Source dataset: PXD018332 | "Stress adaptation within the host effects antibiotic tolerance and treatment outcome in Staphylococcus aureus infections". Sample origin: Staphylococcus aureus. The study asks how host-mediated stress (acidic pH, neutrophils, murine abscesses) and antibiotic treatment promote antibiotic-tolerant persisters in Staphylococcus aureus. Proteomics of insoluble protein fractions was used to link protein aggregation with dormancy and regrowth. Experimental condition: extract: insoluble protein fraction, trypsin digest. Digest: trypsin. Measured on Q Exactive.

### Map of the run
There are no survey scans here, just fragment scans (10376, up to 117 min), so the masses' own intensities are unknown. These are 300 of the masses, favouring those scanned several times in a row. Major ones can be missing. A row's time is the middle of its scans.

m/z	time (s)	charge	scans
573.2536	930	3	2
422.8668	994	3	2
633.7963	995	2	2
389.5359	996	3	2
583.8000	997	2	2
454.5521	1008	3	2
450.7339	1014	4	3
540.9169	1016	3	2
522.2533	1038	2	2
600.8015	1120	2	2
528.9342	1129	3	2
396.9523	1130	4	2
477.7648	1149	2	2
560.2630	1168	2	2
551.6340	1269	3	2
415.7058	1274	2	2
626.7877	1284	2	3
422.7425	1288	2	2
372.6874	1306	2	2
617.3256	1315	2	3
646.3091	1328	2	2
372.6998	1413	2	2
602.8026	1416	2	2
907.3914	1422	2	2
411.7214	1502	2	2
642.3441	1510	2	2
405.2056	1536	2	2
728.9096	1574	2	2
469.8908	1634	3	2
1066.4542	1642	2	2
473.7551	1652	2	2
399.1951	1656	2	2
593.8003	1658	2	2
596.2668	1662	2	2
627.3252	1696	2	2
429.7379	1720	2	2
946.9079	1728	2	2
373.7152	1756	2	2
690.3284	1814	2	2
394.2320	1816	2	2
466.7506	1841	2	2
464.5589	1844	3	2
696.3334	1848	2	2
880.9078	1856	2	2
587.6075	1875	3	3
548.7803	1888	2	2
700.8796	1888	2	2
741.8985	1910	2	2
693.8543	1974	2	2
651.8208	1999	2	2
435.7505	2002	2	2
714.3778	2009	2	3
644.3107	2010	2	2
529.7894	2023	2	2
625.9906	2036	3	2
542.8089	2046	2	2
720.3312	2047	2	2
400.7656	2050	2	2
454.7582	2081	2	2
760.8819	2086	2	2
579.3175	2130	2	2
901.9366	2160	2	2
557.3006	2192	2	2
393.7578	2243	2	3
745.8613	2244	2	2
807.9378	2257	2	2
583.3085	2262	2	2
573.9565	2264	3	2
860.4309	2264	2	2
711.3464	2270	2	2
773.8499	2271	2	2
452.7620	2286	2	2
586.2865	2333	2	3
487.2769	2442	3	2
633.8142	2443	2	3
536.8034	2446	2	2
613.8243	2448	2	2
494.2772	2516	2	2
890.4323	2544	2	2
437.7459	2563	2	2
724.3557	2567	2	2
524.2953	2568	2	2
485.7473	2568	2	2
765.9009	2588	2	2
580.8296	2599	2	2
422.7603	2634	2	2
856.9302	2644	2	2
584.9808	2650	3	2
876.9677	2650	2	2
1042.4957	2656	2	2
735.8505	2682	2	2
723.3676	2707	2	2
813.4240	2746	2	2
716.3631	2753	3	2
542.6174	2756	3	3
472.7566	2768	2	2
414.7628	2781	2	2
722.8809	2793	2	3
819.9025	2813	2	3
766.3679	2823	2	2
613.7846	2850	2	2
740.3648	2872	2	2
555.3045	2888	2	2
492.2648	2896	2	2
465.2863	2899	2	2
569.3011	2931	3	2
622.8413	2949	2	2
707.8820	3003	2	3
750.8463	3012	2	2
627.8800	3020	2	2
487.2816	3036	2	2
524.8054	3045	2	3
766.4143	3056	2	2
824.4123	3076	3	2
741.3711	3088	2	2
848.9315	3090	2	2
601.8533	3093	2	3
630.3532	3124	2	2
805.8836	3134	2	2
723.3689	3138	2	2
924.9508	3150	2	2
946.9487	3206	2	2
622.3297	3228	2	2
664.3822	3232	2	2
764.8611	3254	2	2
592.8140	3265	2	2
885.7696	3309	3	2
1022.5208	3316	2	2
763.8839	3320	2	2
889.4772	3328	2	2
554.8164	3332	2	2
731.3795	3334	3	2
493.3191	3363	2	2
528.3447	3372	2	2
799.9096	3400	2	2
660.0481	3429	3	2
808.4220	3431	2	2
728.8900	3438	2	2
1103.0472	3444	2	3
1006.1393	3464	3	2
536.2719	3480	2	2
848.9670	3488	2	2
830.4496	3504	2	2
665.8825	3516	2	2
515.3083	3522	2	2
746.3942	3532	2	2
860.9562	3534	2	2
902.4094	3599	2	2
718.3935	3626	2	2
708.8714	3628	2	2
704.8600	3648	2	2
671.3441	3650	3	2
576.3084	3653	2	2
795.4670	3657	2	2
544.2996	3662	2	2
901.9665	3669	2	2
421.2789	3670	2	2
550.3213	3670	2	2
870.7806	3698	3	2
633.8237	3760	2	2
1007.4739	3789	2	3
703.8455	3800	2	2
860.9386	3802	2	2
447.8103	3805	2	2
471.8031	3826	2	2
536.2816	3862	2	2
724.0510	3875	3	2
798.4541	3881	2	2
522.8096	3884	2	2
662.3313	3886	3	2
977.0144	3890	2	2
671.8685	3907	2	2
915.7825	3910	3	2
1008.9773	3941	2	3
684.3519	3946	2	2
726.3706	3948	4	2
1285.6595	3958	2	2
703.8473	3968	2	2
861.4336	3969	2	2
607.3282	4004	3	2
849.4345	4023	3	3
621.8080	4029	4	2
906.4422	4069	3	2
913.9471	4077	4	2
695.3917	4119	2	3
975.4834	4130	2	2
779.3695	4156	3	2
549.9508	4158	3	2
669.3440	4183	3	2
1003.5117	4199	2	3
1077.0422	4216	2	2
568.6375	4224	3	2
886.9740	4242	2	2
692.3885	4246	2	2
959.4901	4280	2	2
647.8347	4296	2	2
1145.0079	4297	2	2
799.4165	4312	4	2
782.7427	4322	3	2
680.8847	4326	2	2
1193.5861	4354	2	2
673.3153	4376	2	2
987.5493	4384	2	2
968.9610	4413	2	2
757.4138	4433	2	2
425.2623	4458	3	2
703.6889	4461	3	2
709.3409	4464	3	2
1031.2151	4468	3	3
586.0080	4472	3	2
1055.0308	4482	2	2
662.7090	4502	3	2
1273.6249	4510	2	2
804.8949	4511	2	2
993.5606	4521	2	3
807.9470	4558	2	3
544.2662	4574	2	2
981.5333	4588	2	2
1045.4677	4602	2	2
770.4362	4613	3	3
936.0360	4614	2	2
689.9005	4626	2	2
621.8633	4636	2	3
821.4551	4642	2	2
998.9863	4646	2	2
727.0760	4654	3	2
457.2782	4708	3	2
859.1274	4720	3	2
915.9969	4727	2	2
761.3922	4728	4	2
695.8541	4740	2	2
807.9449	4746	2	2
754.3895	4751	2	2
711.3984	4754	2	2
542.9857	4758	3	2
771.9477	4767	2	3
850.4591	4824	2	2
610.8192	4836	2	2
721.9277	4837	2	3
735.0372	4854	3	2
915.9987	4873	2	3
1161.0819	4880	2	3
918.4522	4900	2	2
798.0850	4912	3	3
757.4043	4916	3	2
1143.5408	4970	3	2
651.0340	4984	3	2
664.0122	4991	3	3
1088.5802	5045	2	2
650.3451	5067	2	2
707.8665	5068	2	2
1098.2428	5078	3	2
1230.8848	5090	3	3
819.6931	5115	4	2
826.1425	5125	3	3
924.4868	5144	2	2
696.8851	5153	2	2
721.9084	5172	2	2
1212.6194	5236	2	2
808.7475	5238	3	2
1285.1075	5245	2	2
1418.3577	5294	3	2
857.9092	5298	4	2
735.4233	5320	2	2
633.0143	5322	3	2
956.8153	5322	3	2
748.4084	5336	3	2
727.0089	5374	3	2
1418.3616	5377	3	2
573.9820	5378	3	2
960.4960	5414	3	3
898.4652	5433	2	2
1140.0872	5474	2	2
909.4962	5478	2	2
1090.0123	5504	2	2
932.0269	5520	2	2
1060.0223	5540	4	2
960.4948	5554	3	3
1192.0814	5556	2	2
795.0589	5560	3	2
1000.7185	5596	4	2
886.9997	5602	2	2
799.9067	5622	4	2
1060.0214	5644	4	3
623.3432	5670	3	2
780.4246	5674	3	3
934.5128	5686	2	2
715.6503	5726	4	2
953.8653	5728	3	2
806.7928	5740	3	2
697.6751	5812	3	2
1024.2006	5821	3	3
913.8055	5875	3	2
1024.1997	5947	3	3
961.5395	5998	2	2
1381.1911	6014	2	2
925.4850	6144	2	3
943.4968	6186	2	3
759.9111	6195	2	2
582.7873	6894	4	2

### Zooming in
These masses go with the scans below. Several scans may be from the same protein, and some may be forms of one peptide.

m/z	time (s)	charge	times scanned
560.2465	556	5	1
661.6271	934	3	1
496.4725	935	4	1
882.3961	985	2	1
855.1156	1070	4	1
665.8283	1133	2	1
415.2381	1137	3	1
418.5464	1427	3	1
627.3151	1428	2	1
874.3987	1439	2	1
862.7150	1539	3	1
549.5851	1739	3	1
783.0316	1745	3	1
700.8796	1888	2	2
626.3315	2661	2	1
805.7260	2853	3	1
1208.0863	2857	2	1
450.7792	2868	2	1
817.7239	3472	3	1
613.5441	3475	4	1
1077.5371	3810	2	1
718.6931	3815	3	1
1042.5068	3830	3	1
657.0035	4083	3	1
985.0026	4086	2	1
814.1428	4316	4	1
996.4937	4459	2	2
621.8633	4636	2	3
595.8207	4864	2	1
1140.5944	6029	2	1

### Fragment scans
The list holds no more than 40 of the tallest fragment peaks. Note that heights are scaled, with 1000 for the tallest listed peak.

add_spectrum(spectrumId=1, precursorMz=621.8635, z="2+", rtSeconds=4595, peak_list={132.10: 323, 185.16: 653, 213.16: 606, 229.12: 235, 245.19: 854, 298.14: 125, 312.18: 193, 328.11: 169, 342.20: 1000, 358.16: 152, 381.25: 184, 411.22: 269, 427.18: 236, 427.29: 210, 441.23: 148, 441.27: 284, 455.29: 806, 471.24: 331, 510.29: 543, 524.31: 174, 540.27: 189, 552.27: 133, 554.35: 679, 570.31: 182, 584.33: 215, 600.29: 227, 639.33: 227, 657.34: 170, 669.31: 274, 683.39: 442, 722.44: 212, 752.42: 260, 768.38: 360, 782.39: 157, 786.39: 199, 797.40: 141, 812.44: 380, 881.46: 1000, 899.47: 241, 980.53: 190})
Top hit: IVEIVEESVII, 0.50; LVEIVEESVII, 0.50
Source protein: Small ribosomal subunit protein uS17 (rpsQ, Q99S30)
Annotated peaks, assuming the first:
y1	132.10
y2	245.19
b2	213.16
b3	342.20
b4	455.29
b5	554.35
b6	683.39
b7	812.44
b8	899.47
b8-H2O	881.46
b9-H2O	980.53
a2	185.16
a4	427.29
int. VE	229.12
int. VEE	358.16
int. VEIV	441.27
int. EIVE	471.24

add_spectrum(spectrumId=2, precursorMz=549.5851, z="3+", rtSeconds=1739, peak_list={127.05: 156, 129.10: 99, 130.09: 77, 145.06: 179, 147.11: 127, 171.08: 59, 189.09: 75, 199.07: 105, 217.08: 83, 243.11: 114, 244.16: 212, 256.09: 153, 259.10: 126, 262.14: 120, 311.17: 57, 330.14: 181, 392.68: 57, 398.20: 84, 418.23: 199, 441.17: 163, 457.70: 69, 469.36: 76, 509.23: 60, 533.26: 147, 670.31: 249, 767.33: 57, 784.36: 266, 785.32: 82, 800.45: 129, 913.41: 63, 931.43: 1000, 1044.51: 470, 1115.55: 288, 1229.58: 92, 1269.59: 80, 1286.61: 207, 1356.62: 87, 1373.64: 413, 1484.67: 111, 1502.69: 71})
Top hit: GSESGNAIFNHDGVDK, 0.99
Source protein: Putative aldehyde dehydrogenase AldA (aldA, Q99X54)
Annotated peaks:
y1	147.11
y2	262.14
y4	418.23
y5	533.26
y6	670.31
y7	784.36
y7^2	392.68
y8	931.43
y9	1044.51
y10	1115.55
y11	1229.58
y12	1286.61
y13	1373.64
y14	1502.69
b2	145.06
y1-H2O	129.10
y1-NH3	130.09
y7-NH3	767.33
y8-H2O	913.41
y8-NH3^2	457.70
y12-NH3	1269.59
y13-NH3	1356.62
y14-H2O	1484.67
b2-H2O	127.05
b3-H2O	256.09
int. SE-CO	189.09
int. SE-H2O	199.07
int. SE	217.08
int. GNA	243.11
int. SGN	259.10
int. SGNA	330.14

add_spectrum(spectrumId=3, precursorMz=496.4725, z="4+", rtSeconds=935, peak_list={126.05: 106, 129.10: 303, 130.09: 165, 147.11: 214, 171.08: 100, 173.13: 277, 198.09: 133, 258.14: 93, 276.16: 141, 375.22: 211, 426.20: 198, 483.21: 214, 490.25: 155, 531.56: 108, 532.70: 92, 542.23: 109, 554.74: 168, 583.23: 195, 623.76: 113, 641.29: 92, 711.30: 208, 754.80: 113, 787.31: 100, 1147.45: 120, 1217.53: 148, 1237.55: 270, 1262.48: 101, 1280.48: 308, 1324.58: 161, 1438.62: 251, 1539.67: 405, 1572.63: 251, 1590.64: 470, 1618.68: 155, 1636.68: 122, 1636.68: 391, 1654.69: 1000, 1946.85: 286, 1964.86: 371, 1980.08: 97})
Top hit: QSIDTNSHQDHTEDVEK, 0.99
Source protein: Elastin-binding protein EbpS (ebpS, Q99U09)
Annotated peaks:
y1	147.11
y2	276.16
y3	375.22
y4	490.25
y10	1237.55
y11	1324.58
y12	1438.62
y13	1539.67
y14	1654.69
y1-H2O	129.10
y1-NH3	130.09
y2-H2O	258.14
y9-NH3^2	542.23
y12-NH3^2	711.30
y14-H2O	1636.68
b2-H2O	198.09
b4-H2O	426.20
b6-H2O	641.29
b10-H2O^2	554.74
b11-NH3^2	623.76
b14-H2O	1590.64

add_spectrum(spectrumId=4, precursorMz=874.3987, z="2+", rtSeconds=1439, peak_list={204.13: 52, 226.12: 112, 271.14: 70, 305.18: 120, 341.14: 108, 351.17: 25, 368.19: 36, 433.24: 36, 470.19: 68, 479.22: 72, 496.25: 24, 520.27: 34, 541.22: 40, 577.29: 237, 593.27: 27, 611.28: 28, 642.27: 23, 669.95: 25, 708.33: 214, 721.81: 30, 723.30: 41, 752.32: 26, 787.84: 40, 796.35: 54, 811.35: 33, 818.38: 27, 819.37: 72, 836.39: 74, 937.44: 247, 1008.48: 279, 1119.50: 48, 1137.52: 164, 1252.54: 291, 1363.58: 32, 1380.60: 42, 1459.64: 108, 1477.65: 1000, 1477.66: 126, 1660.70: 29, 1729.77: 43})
Top hit: VGNPQDEATQMGSQTGK, 0.99
Source protein: a variant or close relative of Putative aldehyde dehydrogenase AldA (aldA, Q99X54)
Annotated peaks:
y2	204.13
y3	305.18
y4	433.24
y5	520.27
y6	577.29
y7	708.33
y8	836.39
y9	937.44
y10	1008.48
y11	1137.52
y12	1252.54
y13	1380.60
y14	1477.66
y15^2	796.35
b3	271.14
b4	368.19
b5	496.25
b6	611.28
b8	811.35
y8-H2O	818.38
y8-NH3	819.37
y11-H2O	1119.50
y13-NH3	1363.58
y14-H2O	1459.64
y15-NH3^2	787.84
b4-NH3	351.17
b5-NH3	479.22
b6-H2O	593.27
b7-NH3	723.30
int. PQ	226.12
int. PQD	341.14
int. PQDE	470.19
int. PQDEA	541.22
int. PQDEAT	642.27

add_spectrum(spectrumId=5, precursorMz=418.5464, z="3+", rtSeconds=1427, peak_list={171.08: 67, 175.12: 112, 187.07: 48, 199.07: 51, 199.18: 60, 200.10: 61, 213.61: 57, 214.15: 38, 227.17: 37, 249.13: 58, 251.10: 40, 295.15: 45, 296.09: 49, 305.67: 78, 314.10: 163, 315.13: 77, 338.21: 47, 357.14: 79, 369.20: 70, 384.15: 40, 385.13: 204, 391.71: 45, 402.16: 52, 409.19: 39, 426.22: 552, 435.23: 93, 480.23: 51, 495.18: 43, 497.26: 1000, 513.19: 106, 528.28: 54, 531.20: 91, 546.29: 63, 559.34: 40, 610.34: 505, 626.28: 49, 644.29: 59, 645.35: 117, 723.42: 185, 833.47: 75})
Top hit: ESDAQILAGGHR, 0.99
Source protein: Putative aldehyde dehydrogenase AldA (aldA, Q99X54)
Annotated peaks:
y1	175.12
y3	369.20
y4	426.22
y4^2	213.61
y5	497.26
y5^2	249.13
y6	610.34
y6^2	305.67
y7	723.42
b5	531.20
b6	644.29
y2-NH3	295.15
y4-NH3	409.19
y5-NH3	480.23
b2-H2O	199.07
b3-H2O	314.10
b4-H2O	385.13
b5-H2O	513.19
b6-H2O	626.28
int. DA	187.07
int. IL-CO	199.18
int. AQ	200.10
int. IL	227.17
int. DAQ	315.13
int. SDAQ	402.16

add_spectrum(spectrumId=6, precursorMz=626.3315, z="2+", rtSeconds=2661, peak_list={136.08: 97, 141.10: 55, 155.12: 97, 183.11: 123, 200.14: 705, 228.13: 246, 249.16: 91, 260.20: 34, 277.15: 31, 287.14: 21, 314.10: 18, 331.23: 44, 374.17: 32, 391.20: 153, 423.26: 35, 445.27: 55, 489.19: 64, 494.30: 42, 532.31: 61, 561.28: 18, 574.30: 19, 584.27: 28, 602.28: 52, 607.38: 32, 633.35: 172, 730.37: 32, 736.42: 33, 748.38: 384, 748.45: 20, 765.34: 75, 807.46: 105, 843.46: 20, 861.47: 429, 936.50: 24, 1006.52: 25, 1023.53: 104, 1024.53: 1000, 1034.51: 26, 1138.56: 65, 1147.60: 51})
Top hit: NIYIDTSNALK, 0.99
Source protein: Putative aldehyde dehydrogenase AldA (aldA, Q99X54)
Annotated peaks:
y2	260.20
y3	331.23
y4	445.27
y5	532.31
y6	633.35
y7	748.38
y8	861.47
y9	1024.53
b2	228.13
b3	391.20
y7-H2O	730.37
y8-H2O	843.46
y9-H2O	1006.52
b3-NH3	374.17
b5-NH3	602.28
a2	200.14
int. IY-CO	249.16
int. IY	277.15
immonium Y	136.08

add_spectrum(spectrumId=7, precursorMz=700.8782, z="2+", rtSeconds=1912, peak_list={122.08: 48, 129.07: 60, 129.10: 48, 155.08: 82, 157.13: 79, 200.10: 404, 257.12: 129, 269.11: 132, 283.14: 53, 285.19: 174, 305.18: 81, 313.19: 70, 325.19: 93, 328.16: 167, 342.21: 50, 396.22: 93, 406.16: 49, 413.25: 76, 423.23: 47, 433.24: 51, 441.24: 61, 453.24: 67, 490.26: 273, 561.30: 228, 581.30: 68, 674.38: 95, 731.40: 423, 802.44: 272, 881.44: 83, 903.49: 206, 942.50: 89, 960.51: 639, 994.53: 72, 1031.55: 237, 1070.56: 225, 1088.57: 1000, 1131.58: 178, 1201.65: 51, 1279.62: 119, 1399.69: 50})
Top hit: GAAIGAGTAGLAGGAASK, 0.99
Source protein: Elastin-binding protein EbpS (ebpS, Q99U09)
Annotated peaks:
y3	305.18
y5	433.24
y6	490.26
y7	561.30
y8	674.38
y9	731.40
y10	802.44
y11	903.49
y12	960.51
y13	1031.55
y14	1088.57
y15	1201.65
b2	129.07
b3	200.10
b4	313.19
b6	441.24
y1-H2O	129.10
y12-H2O	942.50
y14-H2O	1070.56
b6-H2O	423.23
b8-H2O	581.30
a4	285.19
a6	413.25
int. AGGA	257.12

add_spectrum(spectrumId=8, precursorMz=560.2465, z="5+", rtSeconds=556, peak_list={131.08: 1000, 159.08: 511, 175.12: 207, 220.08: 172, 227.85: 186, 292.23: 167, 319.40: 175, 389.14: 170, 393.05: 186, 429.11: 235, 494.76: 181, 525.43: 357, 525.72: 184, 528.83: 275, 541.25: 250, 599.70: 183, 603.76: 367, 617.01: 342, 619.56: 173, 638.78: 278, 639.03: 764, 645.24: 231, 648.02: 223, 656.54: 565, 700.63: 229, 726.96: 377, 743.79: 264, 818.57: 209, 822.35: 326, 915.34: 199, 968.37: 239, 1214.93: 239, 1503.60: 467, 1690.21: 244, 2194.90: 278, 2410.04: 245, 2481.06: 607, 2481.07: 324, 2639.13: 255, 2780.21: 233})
Top hit: SASAASKPHASNNASQNHDEHDNHDR, 0.90
Source protein: Elastin-binding protein EbpS (ebpS, Q99U09)
Annotated peaks:
y1	175.12
y4	541.25
y12	1503.60
y19	2194.90
y21	2410.04
y22	2481.06
y24	2639.13
b2	159.08
y12-NH3^2	743.79
a2	131.08

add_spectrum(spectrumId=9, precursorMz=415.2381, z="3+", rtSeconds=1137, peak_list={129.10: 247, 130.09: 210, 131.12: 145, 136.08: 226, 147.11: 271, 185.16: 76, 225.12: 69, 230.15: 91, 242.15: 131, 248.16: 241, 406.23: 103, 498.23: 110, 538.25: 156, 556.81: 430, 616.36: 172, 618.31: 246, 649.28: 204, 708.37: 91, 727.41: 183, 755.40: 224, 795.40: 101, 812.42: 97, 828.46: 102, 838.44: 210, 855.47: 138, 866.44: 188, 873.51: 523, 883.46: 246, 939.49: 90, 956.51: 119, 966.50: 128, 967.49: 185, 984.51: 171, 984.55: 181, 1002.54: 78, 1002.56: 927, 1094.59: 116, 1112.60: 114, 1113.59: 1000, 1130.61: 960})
Top hit: IQETRPLSATK, 0.99
Source protein: Small ribosomal subunit protein uS17 (rpsQ, Q99S30)
Annotated peaks:
y1	147.11
y2	248.16
y4	406.23
y6	616.36
y8	873.51
y9	1002.56
y10	1130.61
b2	242.15
y1-H2O	129.10
y1-NH3	130.09
y2-H2O	230.15
y9-H2O	984.55
y10-H2O	1112.60
y10-NH3	1113.59
y10-H2O^2	556.81
b2-NH3	225.12
b6-NH3	708.37

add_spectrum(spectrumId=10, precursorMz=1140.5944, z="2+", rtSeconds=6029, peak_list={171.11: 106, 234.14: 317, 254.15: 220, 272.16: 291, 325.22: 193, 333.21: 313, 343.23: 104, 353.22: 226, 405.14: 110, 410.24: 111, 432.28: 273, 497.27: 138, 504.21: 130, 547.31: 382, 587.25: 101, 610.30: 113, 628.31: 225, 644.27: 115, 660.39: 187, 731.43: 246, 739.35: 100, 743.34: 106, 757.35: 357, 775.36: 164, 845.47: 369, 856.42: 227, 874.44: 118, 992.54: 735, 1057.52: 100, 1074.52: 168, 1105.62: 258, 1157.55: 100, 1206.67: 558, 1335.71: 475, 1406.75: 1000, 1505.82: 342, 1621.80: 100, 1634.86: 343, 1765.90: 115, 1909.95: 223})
Top hit: IGTVGSMEVAETIFNALDVVSK, 0.99
Source protein: UPF0340 protein SAV2114 (SAV2114, Q99SE4)
Annotated peaks:
y2	234.14
y3	333.21
y4	432.28
y5	547.31
y6	660.39
y7	731.43
y8	845.47
y9	992.54
y10	1105.62
y11	1206.67
y12	1335.71
y13	1406.75
y14	1505.82
y15	1634.86
y16	1765.90
y18	1909.95
b2	171.11
b3	272.16
b8	775.36
b9	874.44
b11	1074.52
b3-H2O	254.15
b4-H2O	353.22
b5-H2O	410.24
b6-H2O	497.27
b7-H2O	628.31
b8-H2O	757.35
b9-H2O	856.42
b12-H2O	1157.55
int. GSME	405.14

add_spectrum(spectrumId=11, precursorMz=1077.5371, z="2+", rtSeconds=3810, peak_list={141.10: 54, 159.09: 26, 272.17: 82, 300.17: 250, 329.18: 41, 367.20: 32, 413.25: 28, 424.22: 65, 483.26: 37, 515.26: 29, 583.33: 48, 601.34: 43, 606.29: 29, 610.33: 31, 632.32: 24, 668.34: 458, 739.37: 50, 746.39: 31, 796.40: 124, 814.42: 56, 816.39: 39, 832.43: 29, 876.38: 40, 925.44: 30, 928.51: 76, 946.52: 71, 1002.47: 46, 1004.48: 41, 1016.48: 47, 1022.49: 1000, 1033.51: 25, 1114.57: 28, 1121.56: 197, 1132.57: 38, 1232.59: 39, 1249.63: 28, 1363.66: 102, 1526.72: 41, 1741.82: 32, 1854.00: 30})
Top hit: IWINTYNQVPEGAPFGGYK, 0.99
Source protein: Putative aldehyde dehydrogenase AldA (aldA, Q99X54)
Annotated peaks:
y3	367.20
y4	424.22
y6	668.34
y7	739.37
y8	796.40
y9	925.44
y10	1022.49
y11	1121.56
y12	1249.63
y13	1363.66
y14	1526.72
y16	1741.82
b2	300.17
b3	413.25
b8	1033.51
b9	1132.57
y10-H2O	1004.48
y12-NH3	1232.59
b5-H2O	610.33
b8-NH3	1016.48
b9-H2O	1114.57
a2	272.17
int. INT	329.18
int. WINT	515.26
immonium W	159.09

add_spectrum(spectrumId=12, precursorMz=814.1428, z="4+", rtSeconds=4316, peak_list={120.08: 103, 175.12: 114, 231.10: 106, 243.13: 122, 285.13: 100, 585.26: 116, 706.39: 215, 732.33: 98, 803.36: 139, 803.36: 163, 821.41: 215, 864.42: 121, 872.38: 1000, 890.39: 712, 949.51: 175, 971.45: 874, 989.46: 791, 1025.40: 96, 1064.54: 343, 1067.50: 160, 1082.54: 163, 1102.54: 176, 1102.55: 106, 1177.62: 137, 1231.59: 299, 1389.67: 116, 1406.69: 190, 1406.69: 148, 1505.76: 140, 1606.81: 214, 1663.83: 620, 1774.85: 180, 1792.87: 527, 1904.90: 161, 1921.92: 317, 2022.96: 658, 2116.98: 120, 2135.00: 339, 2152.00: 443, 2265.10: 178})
Top hit: HFHYFASVIETEEGTVNDIDKDTMSIVR, 0.99
Source protein: Putative aldehyde dehydrogenase AldA (aldA, Q99X54)
Annotated peaks:
y1	175.12
y6	706.39
y7	821.41
y8	949.51
y9	1064.54
y10	1177.62
y12	1406.69
y13	1505.76
y14	1606.81
y15	1663.83
y16	1792.87
y17	1921.92
y18	2022.96
y19	2152.00
y20	2265.10
b2	285.13
b4	585.26
b5	732.33
b6	803.36
b7	890.39
b8	989.46
b9	1102.55
b10	1231.59
y12-NH3	1389.67
y16-H2O	1774.85
y17-NH3	1904.90
y19-H2O^2	1067.50
b7-H2O	872.38
b8-H2O	971.45
int. ET	231.10
int. IE	243.13
immonium F	120.08

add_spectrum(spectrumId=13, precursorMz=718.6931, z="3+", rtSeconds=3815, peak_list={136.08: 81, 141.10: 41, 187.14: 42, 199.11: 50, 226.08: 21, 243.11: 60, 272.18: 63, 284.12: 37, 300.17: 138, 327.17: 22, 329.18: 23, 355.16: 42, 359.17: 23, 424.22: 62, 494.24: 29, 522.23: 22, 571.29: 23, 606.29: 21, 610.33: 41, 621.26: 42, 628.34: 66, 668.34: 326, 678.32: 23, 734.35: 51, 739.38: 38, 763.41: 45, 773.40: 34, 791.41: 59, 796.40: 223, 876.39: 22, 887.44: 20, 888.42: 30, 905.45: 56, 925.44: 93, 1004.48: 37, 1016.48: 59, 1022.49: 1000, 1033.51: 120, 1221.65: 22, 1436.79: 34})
The same neutral mass as scan 11, at another charge and at about the same time. Recurring here: scan 11's b2, b8, y4, y6, y7, y8, y9 and y10.
Top hit: IWINTYNQVPEGAPFGGYK, 0.99
Source protein: Putative aldehyde dehydrogenase AldA (aldA, Q99X54)
Annotated peaks:
y4	424.22
y5	571.29
y6	668.34
y7	739.38
y8	796.40
y9	925.44
y10	1022.49
b2	300.17
b5	628.34
b6	791.41
b7	905.45
b8	1033.51
y10-H2O	1004.48
b5-H2O	610.33
b6-H2O	773.40
b7-H2O	887.44
b7-NH3	888.42
b8-NH3	1016.48
a2	272.18
a6	763.41
int. NQ	243.11
int. PEG	284.12
int. INT	329.18
int. PEGA	355.16
int. PFGG	359.17
int. PFGGY	522.23
immonium Y	136.08

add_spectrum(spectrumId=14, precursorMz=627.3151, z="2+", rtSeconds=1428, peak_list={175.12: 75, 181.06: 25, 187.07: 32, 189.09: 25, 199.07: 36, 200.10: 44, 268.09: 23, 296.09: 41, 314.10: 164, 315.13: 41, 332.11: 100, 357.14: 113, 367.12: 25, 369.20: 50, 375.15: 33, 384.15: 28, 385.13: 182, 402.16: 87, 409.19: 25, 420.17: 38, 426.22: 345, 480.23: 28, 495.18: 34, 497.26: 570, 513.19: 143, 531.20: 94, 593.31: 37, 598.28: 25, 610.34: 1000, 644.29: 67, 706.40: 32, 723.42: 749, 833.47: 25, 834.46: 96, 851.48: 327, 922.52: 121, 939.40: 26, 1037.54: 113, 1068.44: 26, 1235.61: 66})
Same neutral mass as scan 5, at another charge and at about the same time. The peaks in common include that scan's b5, b6, y1, y3, y4, y5, y6 and y7.
Top hit: ESDAQILAGGHR, 0.99
Source protein: Putative aldehyde dehydrogenase AldA (aldA, Q99X54)
Annotated peaks:
y1	175.12
y3	369.20
y4	426.22
y5	497.26
y6	610.34
y7	723.42
y8	851.48
y9	922.52
y10	1037.54
b3	332.11
b5	531.20
b6	644.29
y4-NH3	409.19
y5-NH3	480.23
y6-NH3	593.31
y7-NH3	706.40
y8-NH3	834.46
b2-H2O	199.07
b3-H2O	314.10
b4-H2O	385.13
b5-H2O	513.19
a2	189.09
int. DA	187.07
int. AQ	200.10
int. DAQ	315.13
int. SDAQ	402.16

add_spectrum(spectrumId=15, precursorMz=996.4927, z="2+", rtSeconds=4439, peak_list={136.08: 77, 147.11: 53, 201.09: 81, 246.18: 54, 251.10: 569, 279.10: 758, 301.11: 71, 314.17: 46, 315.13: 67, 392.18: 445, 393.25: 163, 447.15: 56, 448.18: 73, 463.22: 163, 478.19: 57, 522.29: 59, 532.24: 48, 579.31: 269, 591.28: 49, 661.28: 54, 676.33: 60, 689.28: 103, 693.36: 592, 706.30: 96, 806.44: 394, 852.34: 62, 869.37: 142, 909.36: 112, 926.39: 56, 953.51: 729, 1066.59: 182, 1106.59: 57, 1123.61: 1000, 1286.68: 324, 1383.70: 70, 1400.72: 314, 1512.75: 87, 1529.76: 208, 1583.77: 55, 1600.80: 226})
Top hit: DYIAENYGLFINGEFVK, 0.99
Source protein: Putative aldehyde dehydrogenase AldA (aldA, Q99X54)
Annotated peaks:
y1	147.11
y2	246.18
y3	393.25
y4	522.29
y5	579.31
y6	693.36
y7	806.44
y8	953.51
y9	1066.59
y10	1123.61
y11	1286.68
y12	1400.72
y13	1529.76
y14	1600.80
b2	279.10
b3	392.18
b4	463.22
b6	706.30
b7	869.37
b8	926.39
y6-NH3	676.33
y10-NH3	1106.59
y12-NH3	1383.70
y13-NH3	1512.75
y14-NH3	1583.77
b6-NH3	689.28
b7-NH3	852.34
b8-NH3	909.36
a2	251.10
int. AE	201.09
int. NGE	301.11
int. IAE	314.17
int. AEN	315.13
int. NGEF	448.18
int. AENY	478.19
immonium Y	136.08

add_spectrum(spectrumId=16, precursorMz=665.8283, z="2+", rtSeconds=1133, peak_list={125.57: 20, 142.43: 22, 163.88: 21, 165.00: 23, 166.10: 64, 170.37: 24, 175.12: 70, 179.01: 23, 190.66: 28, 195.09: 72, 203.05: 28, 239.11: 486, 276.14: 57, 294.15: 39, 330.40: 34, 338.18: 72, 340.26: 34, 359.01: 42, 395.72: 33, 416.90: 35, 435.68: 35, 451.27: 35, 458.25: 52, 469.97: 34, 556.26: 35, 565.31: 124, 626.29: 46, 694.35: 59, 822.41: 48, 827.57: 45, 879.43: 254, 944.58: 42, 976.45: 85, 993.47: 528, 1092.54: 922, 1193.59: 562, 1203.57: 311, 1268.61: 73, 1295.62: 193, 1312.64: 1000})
Top hit: HTVNGQENLYR, 0.99
Source protein: Elastin-binding protein EbpS (ebpS, Q99U09)
Annotated peaks:
y1	175.12
y3	451.27
y4	565.31
y5	694.35
y6	822.41
y7	879.43
y9	1092.54
y10	1193.59
b2	239.11
b3	338.18
b9	993.47
b9-NH3	976.45

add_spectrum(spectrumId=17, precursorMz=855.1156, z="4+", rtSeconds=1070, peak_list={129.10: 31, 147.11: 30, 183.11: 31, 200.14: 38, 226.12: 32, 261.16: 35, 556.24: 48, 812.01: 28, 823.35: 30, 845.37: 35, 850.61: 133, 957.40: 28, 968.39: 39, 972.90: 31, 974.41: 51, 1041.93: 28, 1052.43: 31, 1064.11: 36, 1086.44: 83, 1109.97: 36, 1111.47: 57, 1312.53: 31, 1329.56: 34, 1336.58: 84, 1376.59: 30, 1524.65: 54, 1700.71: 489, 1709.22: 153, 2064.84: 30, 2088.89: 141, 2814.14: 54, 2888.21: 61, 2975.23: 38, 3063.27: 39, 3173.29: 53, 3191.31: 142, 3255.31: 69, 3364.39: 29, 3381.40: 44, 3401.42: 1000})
Top hit: QVESSHSTESQEPSHQDSTPQHEEEYYNK, 0.90
Source protein: Elastin-binding protein EbpS (ebpS, Q99U09)
Annotated peaks:
y1	147.11
y2	261.16
y6	845.37
y7	974.41
y8	1111.47
y8^2	556.24
y10	1336.58
y12	1524.65
y17	2088.89
y27^3	1064.11
b12	1329.56
y1-H2O	129.10
y27-NH3	3173.29
b9-NH3	968.39
b12-NH3	1312.53
b19-NH3	2064.84
b25-NH3	2814.14
a2	200.14
p-H2O^4	850.61
p^2	1709.22

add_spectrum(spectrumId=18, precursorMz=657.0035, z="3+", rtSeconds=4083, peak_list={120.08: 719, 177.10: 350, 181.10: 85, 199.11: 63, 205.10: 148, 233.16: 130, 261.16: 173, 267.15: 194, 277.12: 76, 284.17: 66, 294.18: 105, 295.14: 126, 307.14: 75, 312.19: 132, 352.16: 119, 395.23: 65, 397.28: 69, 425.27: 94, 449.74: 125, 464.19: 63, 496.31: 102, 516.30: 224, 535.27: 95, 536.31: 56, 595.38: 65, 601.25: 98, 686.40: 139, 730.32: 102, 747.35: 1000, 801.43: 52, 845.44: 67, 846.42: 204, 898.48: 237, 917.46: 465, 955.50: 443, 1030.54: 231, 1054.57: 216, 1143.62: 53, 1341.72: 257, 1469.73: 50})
Top hit: GFFFEPTLIAVPDNHHK, 0.99
Source protein: Putative aldehyde dehydrogenase AldA (aldA, Q99X54)
Annotated peaks:
y2	284.17
y4	535.27
y6	747.35
y7	846.42
y8	917.46
y9	1030.54
y10	1143.62
y12	1341.72
b2	205.10
b3	352.16
y6-NH3	730.32
a2	177.10
int. PT-H2O	181.10
int. PT	199.11
int. FF-CO	267.15
int. FE	277.12
int. PTL-H2O	294.18
int. FF	295.14
int. PTL	312.19
int. LIAV	397.28
int. PTLI	425.27
int. PDNH	464.19
int. PTLIA	496.31
int. PTLIAV	595.38
int. PDNHH	601.25
immonium F	120.08

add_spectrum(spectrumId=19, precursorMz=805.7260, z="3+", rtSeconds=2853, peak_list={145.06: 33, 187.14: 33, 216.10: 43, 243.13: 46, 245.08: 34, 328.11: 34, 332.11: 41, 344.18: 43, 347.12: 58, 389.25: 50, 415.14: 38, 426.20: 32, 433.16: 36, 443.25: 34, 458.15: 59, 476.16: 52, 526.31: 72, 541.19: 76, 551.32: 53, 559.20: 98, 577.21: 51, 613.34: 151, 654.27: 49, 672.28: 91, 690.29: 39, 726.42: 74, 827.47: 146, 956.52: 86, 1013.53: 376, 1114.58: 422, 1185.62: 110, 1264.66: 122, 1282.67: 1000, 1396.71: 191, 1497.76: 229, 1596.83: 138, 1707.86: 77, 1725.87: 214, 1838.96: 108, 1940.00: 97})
Top hit: GSSDETIEVTNPATGETLSHITR, 0.99
Source protein: Putative aldehyde dehydrogenase AldA (aldA, Q99X54)
Annotated peaks:
y3	389.25
y4	526.31
y5	613.34
y6	726.42
y7	827.47
y8	956.52
y9	1013.53
y10	1114.58
y11	1185.62
y12	1282.67
y13	1396.71
y14	1497.76
y15	1596.83
y16	1725.87
y17	1838.96
y18	1940.00
b2	145.06
b4	347.12
b5	476.16
b6	577.21
b7	690.29
y12-H2O	1264.66
y16-H2O	1707.86
b5-H2O	458.15
b6-H2O	559.20
b7-H2O	672.28
int. TN	216.10
int. IE	243.13
int. DE	245.08
int. SDE	332.11
int. ETI	344.18
int. SDET	433.16
int. TIEV	443.25

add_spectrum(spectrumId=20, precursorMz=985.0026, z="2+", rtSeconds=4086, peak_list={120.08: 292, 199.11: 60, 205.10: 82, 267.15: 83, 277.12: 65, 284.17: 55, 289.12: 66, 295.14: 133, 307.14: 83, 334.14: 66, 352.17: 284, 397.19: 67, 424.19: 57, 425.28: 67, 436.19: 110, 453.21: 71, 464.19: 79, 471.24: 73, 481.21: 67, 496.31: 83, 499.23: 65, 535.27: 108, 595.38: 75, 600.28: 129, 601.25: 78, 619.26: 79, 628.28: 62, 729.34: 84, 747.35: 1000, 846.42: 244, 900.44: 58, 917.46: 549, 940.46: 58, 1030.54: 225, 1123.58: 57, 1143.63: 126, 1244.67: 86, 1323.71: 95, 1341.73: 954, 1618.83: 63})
Same neutral mass as scan 18, in a different charge state and at about the same time. The peaks in common include scan 18's y2, y4, y6, y7, y8, y9, y10 and y12.
Top hit: GFFFEPTLIAVPDNHHK, 0.99
Source protein: Putative aldehyde dehydrogenase AldA (aldA, Q99X54)
Annotated peaks:
y2	284.17
y4	535.27
y6	747.35
y7	846.42
y8	917.46
y9	1030.54
y10	1143.63
y11	1244.67
y12	1341.73
b2	205.10
b3	352.17
b4	499.23
b5	628.28
b10	1123.58
y6-H2O	729.34
y8-NH3	900.44
y12-H2O	1323.71
a4	471.24
a5	600.28
int. PT	199.11
int. FF-CO	267.15
int. FE	277.12
int. FF	295.14
int. FFE	424.19
int. PTLI	425.28
int. PDNH	464.19
int. PTLIA	496.31
int. PTLIAV	595.38
int. PDNHH	601.25
immonium F	120.08

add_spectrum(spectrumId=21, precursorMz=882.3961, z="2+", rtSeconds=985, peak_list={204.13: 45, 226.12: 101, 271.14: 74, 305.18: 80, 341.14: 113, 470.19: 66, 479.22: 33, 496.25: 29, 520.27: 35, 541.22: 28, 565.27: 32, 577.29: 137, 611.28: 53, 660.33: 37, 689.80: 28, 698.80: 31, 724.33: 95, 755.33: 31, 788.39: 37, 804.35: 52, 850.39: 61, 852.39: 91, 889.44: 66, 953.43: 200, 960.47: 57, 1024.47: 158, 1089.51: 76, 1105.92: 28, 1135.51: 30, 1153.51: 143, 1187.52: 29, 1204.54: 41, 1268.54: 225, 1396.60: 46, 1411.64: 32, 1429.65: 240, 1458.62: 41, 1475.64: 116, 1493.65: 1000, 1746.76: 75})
Relative to scan 4, this peptide measures about 15.99 Da heavier. Shared peaks include that scan's b3, b5, b6, y2, y3, y5 and y6. Shifted by that mass: that scan's y7 to 724.33, y8 to 852.39, y9 to 953.43, y10 to 1024.47, y11 to 1153.51.
Top hit: VGNPQDEATQM[Oxidation]GSQTGK, 0.99
Source protein: a variant or close relative of Putative aldehyde dehydrogenase AldA (aldA, Q99X54)
Annotated peaks:
y2	204.13
y3	305.18
y5	520.27
y6	577.29
y7	724.33
y8	852.39
y9	953.43
y10	1024.47
y11	1153.51
y12	1268.54
y13	1396.60
y13^2	698.80
y14	1493.65
y15^2	804.35
b3	271.14
b5	496.25
b6	611.28
y7-CH4SO	660.33
y8-CH4SO	788.39
y9-CH4SO	889.44
y10-CH4SO	960.47
y11-CH4SO	1089.51
y11-H2O	1135.51
y12-CH4SO	1204.54
y13-H2O^2	689.80
y14-CH4SO	1429.65
y14-H2O	1475.64
b5-NH3	479.22
p-CH4SO^2	850.39
int. PQ	226.12
int. PQD	341.14
int. PQDE	470.19
int. PQDEA	541.22

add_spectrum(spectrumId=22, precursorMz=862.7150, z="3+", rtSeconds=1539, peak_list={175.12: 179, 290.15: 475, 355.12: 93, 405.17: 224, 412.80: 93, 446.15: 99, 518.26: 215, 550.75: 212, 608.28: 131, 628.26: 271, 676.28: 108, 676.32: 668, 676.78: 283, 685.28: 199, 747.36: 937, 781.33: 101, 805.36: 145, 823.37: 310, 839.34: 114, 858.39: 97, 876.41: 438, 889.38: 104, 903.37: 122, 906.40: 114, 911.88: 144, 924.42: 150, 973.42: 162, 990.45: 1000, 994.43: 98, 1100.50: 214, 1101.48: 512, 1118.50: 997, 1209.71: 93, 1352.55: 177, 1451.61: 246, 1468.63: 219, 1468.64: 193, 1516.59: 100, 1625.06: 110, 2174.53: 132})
Top hit: QVHNESQTSEDNVQNEAGTIDDR, 0.99
Source protein: Elastin-binding protein EbpS (ebpS, Q99U09)
Annotated peaks:
y1	175.12
y2	290.15
y3	405.17
y4	518.26
y6	676.32
y7	747.36
y8	876.41
y9	990.45
y10	1118.50
b5	608.28
b7	823.37
b8	924.42
b11^2	628.26
b12^2	685.28
b13	1468.63
y8-H2O	858.39
y9-NH3	973.42
y10-H2O	1100.50
y10-NH3	1101.48
y10-H2O^2	550.75
b7-H2O	805.36
b8-H2O	906.40
b9-NH3	994.43
b12-H2O^2	676.28
b12-NH3^2	676.78
b13-NH3	1451.61
b16-NH3^2	911.88
int. SEDN	446.15

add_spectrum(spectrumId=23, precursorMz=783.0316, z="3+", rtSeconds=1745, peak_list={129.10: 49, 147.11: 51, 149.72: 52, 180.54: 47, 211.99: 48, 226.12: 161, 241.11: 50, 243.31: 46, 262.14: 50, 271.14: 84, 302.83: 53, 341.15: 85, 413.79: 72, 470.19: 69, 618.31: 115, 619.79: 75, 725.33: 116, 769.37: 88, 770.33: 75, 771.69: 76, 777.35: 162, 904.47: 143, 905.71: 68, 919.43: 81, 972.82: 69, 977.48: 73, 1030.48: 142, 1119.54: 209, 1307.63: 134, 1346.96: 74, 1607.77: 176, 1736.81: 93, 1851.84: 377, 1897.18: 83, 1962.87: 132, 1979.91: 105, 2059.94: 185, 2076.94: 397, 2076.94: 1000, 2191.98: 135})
Against scan 4, the neutral mass is about 599.29 Da heavier. Shared peaks include that scan's b3. Moved by the same mass: scan 4's y3 to 904.47 (y8 here), y7 to 1307.63 (y12 here), y10 to 1607.77 (y15 here), y11 to 1736.81 (y16 here), y12 to 1851.84 (y17 here).
Top hit: VGNPQDEATQMGSQTGKDQLDK, 0.90
Source protein: a variant or close relative of Putative aldehyde dehydrogenase AldA (aldA, Q99X54)
Annotated peaks:
y1	147.11
y2	262.14
y5	618.31
y8	904.47
y12	1307.63
y15	1607.77
y16	1736.81
y17	1851.84
y19	2076.94
b3	271.14
y18-NH3	1962.87
y19-NH3	2059.94
a2	129.10
p-NH3^3	777.35
int. PQ	226.12
int. PQD	341.15
int. PQDE	470.19

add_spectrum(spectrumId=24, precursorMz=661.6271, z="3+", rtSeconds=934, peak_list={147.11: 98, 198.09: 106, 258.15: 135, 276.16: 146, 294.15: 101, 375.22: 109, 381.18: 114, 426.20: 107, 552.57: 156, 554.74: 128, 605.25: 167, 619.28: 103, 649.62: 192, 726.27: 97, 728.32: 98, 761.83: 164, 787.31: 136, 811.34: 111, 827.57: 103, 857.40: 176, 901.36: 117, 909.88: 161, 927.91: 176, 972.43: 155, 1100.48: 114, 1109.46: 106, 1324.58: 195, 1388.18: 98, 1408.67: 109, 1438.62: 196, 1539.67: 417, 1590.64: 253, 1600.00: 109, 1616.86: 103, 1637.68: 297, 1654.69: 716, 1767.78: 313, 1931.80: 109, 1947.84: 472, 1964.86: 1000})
Same neutral mass as scan 3, in a different charge state and at about the same time. Recurring here: scan 3's y1, y2, y3, y11, y12, y13 and y14.
Top hit: QSIDTNSHQDHTEDVEK, 0.99
Source protein: Elastin-binding protein EbpS (ebpS, Q99U09)
Annotated peaks:
y1	147.11
y2	276.16
y3	375.22
y7	857.40
y8	972.43
y9	1100.48
y11	1324.58
y12	1438.62
y13	1539.67
y14	1654.69
y15	1767.78
y16^2	927.91
y2-H2O	258.15
y13-NH3^2	761.83
y14-NH3	1637.68
b2-H2O	198.09
b4-H2O	426.20
b7-H2O	728.32
b10-NH3	1109.46
b10-H2O^2	554.74
b14-H2O	1590.64
b16-H2O^2	909.88

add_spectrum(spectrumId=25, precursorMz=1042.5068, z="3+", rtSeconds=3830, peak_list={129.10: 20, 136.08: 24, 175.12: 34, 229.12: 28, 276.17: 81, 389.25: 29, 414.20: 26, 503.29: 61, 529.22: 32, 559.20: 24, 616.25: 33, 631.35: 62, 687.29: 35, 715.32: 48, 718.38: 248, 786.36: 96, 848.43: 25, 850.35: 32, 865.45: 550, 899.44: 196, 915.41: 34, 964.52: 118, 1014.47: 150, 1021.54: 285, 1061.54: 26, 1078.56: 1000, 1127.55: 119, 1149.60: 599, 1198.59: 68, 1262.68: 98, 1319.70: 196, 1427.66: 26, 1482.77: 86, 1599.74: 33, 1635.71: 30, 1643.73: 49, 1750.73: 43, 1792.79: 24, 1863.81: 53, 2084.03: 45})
Top hit: VKDDQEAIDIANDSEYGLAGGVFSQNITR, 0.98
Source protein: Putative aldehyde dehydrogenase AldA (aldA, Q99X54)
Annotated peaks:
y1	175.12
y2	276.17
y3	389.25
y4	503.29
y5	631.35
y6	718.38
y7	865.45
y8	964.52
y9	1021.54
y10	1078.56
y11	1149.60
y12	1262.68
y13	1319.70
y14	1482.77
b6	715.32
b7	786.36
b8	899.44
b9	1014.47
b10	1127.55
b11	1198.59
b13	1427.66
b15	1643.73
b17	1863.81
y7-NH3	848.43
y10-NH3	1061.54
int. ID	229.12
int. DIAN	414.20
immonium Y	136.08

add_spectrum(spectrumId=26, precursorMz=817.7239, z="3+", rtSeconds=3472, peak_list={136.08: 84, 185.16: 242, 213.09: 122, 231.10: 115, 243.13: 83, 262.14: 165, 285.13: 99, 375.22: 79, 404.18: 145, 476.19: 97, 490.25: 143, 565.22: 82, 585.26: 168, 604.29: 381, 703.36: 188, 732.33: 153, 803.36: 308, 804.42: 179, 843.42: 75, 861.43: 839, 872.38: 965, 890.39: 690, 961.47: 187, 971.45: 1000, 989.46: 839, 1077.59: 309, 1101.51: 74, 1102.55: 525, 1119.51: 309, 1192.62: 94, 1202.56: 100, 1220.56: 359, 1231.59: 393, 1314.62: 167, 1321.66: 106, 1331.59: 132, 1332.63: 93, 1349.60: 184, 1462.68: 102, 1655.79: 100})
Compared with scan 12, the neutral mass is about 802.39 Da lighter. The peaks in common include that scan's b2, b4, b5, b6, b7, b8, b9 and b10. Shifted by that mass: that scan's y9 to 262.14 (y2 here), y10 to 375.22 (y3 here), y12 to 604.29 (y5 here), y13 to 703.36 (y6 here), y15 to 861.43 (y8 here).
Top hit: HFHYFASVIETEEGTVNDIDK, 0.99
Source protein: Putative aldehyde dehydrogenase AldA (aldA, Q99X54)
Annotated peaks:
y2	262.14
y3	375.22
y4	490.25
y5	604.29
y6	703.36
y8	861.43
y10	1119.51
y11	1220.56
y12	1349.60
y13	1462.68
b2	285.13
b4	585.26
b5	732.33
b6	803.36
b7	890.39
b8	989.46
b9	1102.55
b10	1231.59
b11	1332.63
y8-H2O	843.42
y10-H2O	1101.51
y11-H2O	1202.56
y12-H2O	1331.59
b3-H2O	404.18
b7-H2O	872.38
b8-H2O	971.45
b11-H2O	1314.62
a8	961.47
int. ET-H2O	213.09
int. ET	231.10
int. IE	243.13
immonium Y	136.08

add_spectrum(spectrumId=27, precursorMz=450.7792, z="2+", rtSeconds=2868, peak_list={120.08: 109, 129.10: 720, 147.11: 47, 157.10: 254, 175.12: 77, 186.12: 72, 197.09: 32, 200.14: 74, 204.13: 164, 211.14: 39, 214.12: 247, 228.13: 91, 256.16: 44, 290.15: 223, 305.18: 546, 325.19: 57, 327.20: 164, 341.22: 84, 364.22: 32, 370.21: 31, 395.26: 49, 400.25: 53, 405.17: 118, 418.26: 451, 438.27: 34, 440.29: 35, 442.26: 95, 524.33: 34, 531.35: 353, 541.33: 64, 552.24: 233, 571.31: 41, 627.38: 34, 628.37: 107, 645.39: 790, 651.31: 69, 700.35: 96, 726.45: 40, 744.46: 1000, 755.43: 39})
Top hit: GVVNILTGK, 0.99
Source protein: Putative aldehyde dehydrogenase AldA (aldA, Q99X54)
Annotated peaks:
y1	147.11
y2	204.13
y3	305.18
y4	418.26
y5	531.35
y6	645.39
y7	744.46
b2	157.10
b3	256.16
b4	370.21
y2-H2O	186.12
y4-H2O	400.25
y6-H2O	627.38
y6-NH3	628.37
y7-H2O	726.45
y7-NH3^2	364.22
a2	129.10
p-NH3^2	442.26
int. NI-CO	200.14
int. VN	214.12
int. NI	228.13
int. VNI	327.20
int. NIL	341.22
int. VNIL	440.29

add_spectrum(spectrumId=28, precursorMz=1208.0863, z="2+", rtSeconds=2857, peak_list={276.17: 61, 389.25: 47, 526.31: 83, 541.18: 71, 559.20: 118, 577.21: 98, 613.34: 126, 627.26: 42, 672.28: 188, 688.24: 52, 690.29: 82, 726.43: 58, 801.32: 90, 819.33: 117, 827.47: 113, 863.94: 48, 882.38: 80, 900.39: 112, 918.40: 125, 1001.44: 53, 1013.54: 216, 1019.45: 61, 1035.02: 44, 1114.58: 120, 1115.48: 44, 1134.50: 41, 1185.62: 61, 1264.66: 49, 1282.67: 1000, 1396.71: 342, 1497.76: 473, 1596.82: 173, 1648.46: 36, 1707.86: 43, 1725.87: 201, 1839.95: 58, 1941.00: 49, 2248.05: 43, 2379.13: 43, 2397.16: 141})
Same neutral mass as scan 19, at another charge and at about the same time. Recurring here: that scan's y9, y10, y11, y12, y13, y14, y15 and y16.
Top hit: GSSDETIEVTNPATGETLSHITR, 0.99
Source protein: Putative aldehyde dehydrogenase AldA (aldA, Q99X54)
Annotated peaks:
y2	276.17
y3	389.25
y4	526.31
y5	613.34
y6	726.43
y7	827.47
y9	1013.54
y10	1114.58
y11	1185.62
y12	1282.67
y13	1396.71
y14	1497.76
y15	1596.82
y16	1725.87
y19^2	1035.02
b6	577.21
b7	690.29
b8	819.33
b9	918.40
b10	1019.45
y12-H2O	1264.66
y16-H2O	1707.86
b6-H2O	559.20
b7-H2O	672.28
b8-H2O	801.32
b9-H2O	900.39
b10-H2O	1001.44
b11-H2O	1115.48

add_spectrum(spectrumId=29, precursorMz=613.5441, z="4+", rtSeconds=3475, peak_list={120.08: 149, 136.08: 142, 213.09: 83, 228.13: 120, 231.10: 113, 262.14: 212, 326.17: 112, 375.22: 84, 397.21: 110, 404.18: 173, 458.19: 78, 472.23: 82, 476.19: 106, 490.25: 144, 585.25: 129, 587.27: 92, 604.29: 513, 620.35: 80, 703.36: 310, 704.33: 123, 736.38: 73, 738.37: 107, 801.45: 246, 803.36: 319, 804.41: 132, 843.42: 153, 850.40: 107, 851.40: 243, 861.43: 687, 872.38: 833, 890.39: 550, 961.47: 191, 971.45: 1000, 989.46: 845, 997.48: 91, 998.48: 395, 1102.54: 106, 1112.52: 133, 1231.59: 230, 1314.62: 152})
The same neutral mass as scan 26, in a different charge state and at about the same time. Recurring here: that scan's b9, b10, y2, y3, y4, y5, y6 and y8.
Top hit: HFHYFASVIETEEGTVNDIDK, 0.99
Source protein: Putative aldehyde dehydrogenase AldA (aldA, Q99X54)
Annotated peaks:
y2	262.14
y3	375.22
y4	490.25
y5	604.29
y6	703.36
y7	804.41
y8	861.43
b4	585.25
b6	803.36
b7	890.39
b8	989.46
b9	1102.54
b10	1231.59
y5-NH3	587.27
y8-H2O	843.42
b3-H2O	404.18
b7-H2O	872.38
b8-H2O	971.45
b11-H2O	1314.62
a8	961.47
int. ET-H2O	213.09
int. ET	231.10
int. NDID	458.19
immonium F	120.08
immonium Y	136.08

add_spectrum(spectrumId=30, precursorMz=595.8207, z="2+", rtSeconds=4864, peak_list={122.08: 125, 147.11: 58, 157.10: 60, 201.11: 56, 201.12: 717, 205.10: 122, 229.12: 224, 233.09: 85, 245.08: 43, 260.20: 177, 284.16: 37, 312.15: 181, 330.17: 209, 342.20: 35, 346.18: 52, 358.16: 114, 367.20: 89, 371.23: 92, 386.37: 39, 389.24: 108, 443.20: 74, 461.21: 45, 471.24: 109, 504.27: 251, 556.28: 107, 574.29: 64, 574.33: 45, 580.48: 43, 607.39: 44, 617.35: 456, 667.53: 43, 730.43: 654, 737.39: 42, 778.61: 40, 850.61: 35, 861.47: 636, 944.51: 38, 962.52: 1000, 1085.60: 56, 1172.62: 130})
Top hit: DLTMLLDELK, 0.99
Source protein: UPF0340 protein SAV2114 (SAV2114, Q99SE4)
Annotated peaks:
y1	147.11
y2	260.20
y3	389.24
y4	504.27
y5	617.35
y6	730.43
y7	861.47
y8	962.52
b2	229.12
b3	330.17
b4	461.21
b5	574.29
y3-H2O	371.23
y8-H2O	944.51
b3-H2O	312.15
b4-H2O	443.20
b5-H2O	556.28
a2	201.12
int. TM-CO	205.10
int. TM	233.09
int. DE	245.08
int. LLD	342.20
int. LTM	346.18
int. LDE	358.16
int. LLDE	471.24

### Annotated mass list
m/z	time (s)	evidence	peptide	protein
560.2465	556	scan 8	SASAASKPHASNNASQNHDEHDNHDR	ebpS
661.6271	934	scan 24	QSIDTNSHQDHTEDVEK	ebpS
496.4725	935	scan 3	QSIDTNSHQDHTEDVEK	ebpS
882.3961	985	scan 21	VGNPQDEATQM[Oxidation]GSQTGK	a variant or close relative of aldA
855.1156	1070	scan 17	QVESSHSTESQEPSHQDSTPQHEEEYYNK	ebpS
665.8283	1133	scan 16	HTVNGQENLYR	ebpS
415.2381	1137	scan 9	IQETRPLSATK	rpsQ
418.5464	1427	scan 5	ESDAQILAGGHR	aldA
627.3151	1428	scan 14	ESDAQILAGGHR	aldA
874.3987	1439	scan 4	VGNPQDEATQMGSQTGK	a variant or close relative of aldA
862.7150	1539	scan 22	QVHNESQTSEDNVQNEAGTIDDR	ebpS
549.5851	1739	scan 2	GSESGNAIFNHDGVDK	aldA
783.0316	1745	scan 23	VGNPQDEATQMGSQTGKDQLDK	a variant or close relative of aldA
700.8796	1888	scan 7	GAAIGAGTAGLAGGAASK	ebpS
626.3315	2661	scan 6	NIYIDTSNALK	aldA
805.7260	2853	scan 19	GSSDETIEVTNPATGETLSHITR	aldA
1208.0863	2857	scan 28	GSSDETIEVTNPATGETLSHITR	aldA
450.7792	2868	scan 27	GVVNILTGK	aldA
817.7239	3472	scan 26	HFHYFASVIETEEGTVNDIDK	aldA
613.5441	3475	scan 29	HFHYFASVIETEEGTVNDIDK	aldA
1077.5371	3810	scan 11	IWINTYNQVPEGAPFGGYK	aldA
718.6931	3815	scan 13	IWINTYNQVPEGAPFGGYK	aldA
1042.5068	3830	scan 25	VKDDQEAIDIANDSEYGLAGGVFSQNITR	aldA
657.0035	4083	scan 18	GFFFEPTLIAVPDNHHK	aldA
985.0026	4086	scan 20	GFFFEPTLIAVPDNHHK	aldA
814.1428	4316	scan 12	HFHYFASVIETEEGTVNDIDKDTMSIVR	aldA
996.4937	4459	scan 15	DYIAENYGLFINGEFVK	aldA
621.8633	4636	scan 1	IVEIVEESVII (I or L uncertain)	rpsQ
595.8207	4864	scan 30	DLTMLLDELK	SAV2114
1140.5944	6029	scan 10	IGTVGSMEVAETIFNALDVVSK	SAV2114

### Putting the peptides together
- Scans 1 and 9: 2 peptides of Small ribosomal subunit protein uS17 (rpsQ, Q99S30). These scans cover residues 63-73 and 77-87 of its 87 residues.
- Scans 2, 4, 5, 6, 11, 12, 13, 14, 15, 18, 19, 20, 21, 23, 25, 26, 27, 28 and 29: 13 peptides of Putative aldehyde dehydrogenase AldA (aldA, Q99X54) or of its close relatives.
- Scans 3, 7, 8, 16, 17, 22 and 24: 6 peptides of Elastin-binding protein EbpS (ebpS, Q99U09). These scans cover residues 14-30, 69-120, 265-308 and 439-449 of its 486 residues.
- Scans 10 and 30: 2 peptides of UPF0340 protein SAV2114 (SAV2114, Q99SE4). These scans cover residues 3-12 and 37-58 of its 174 residues.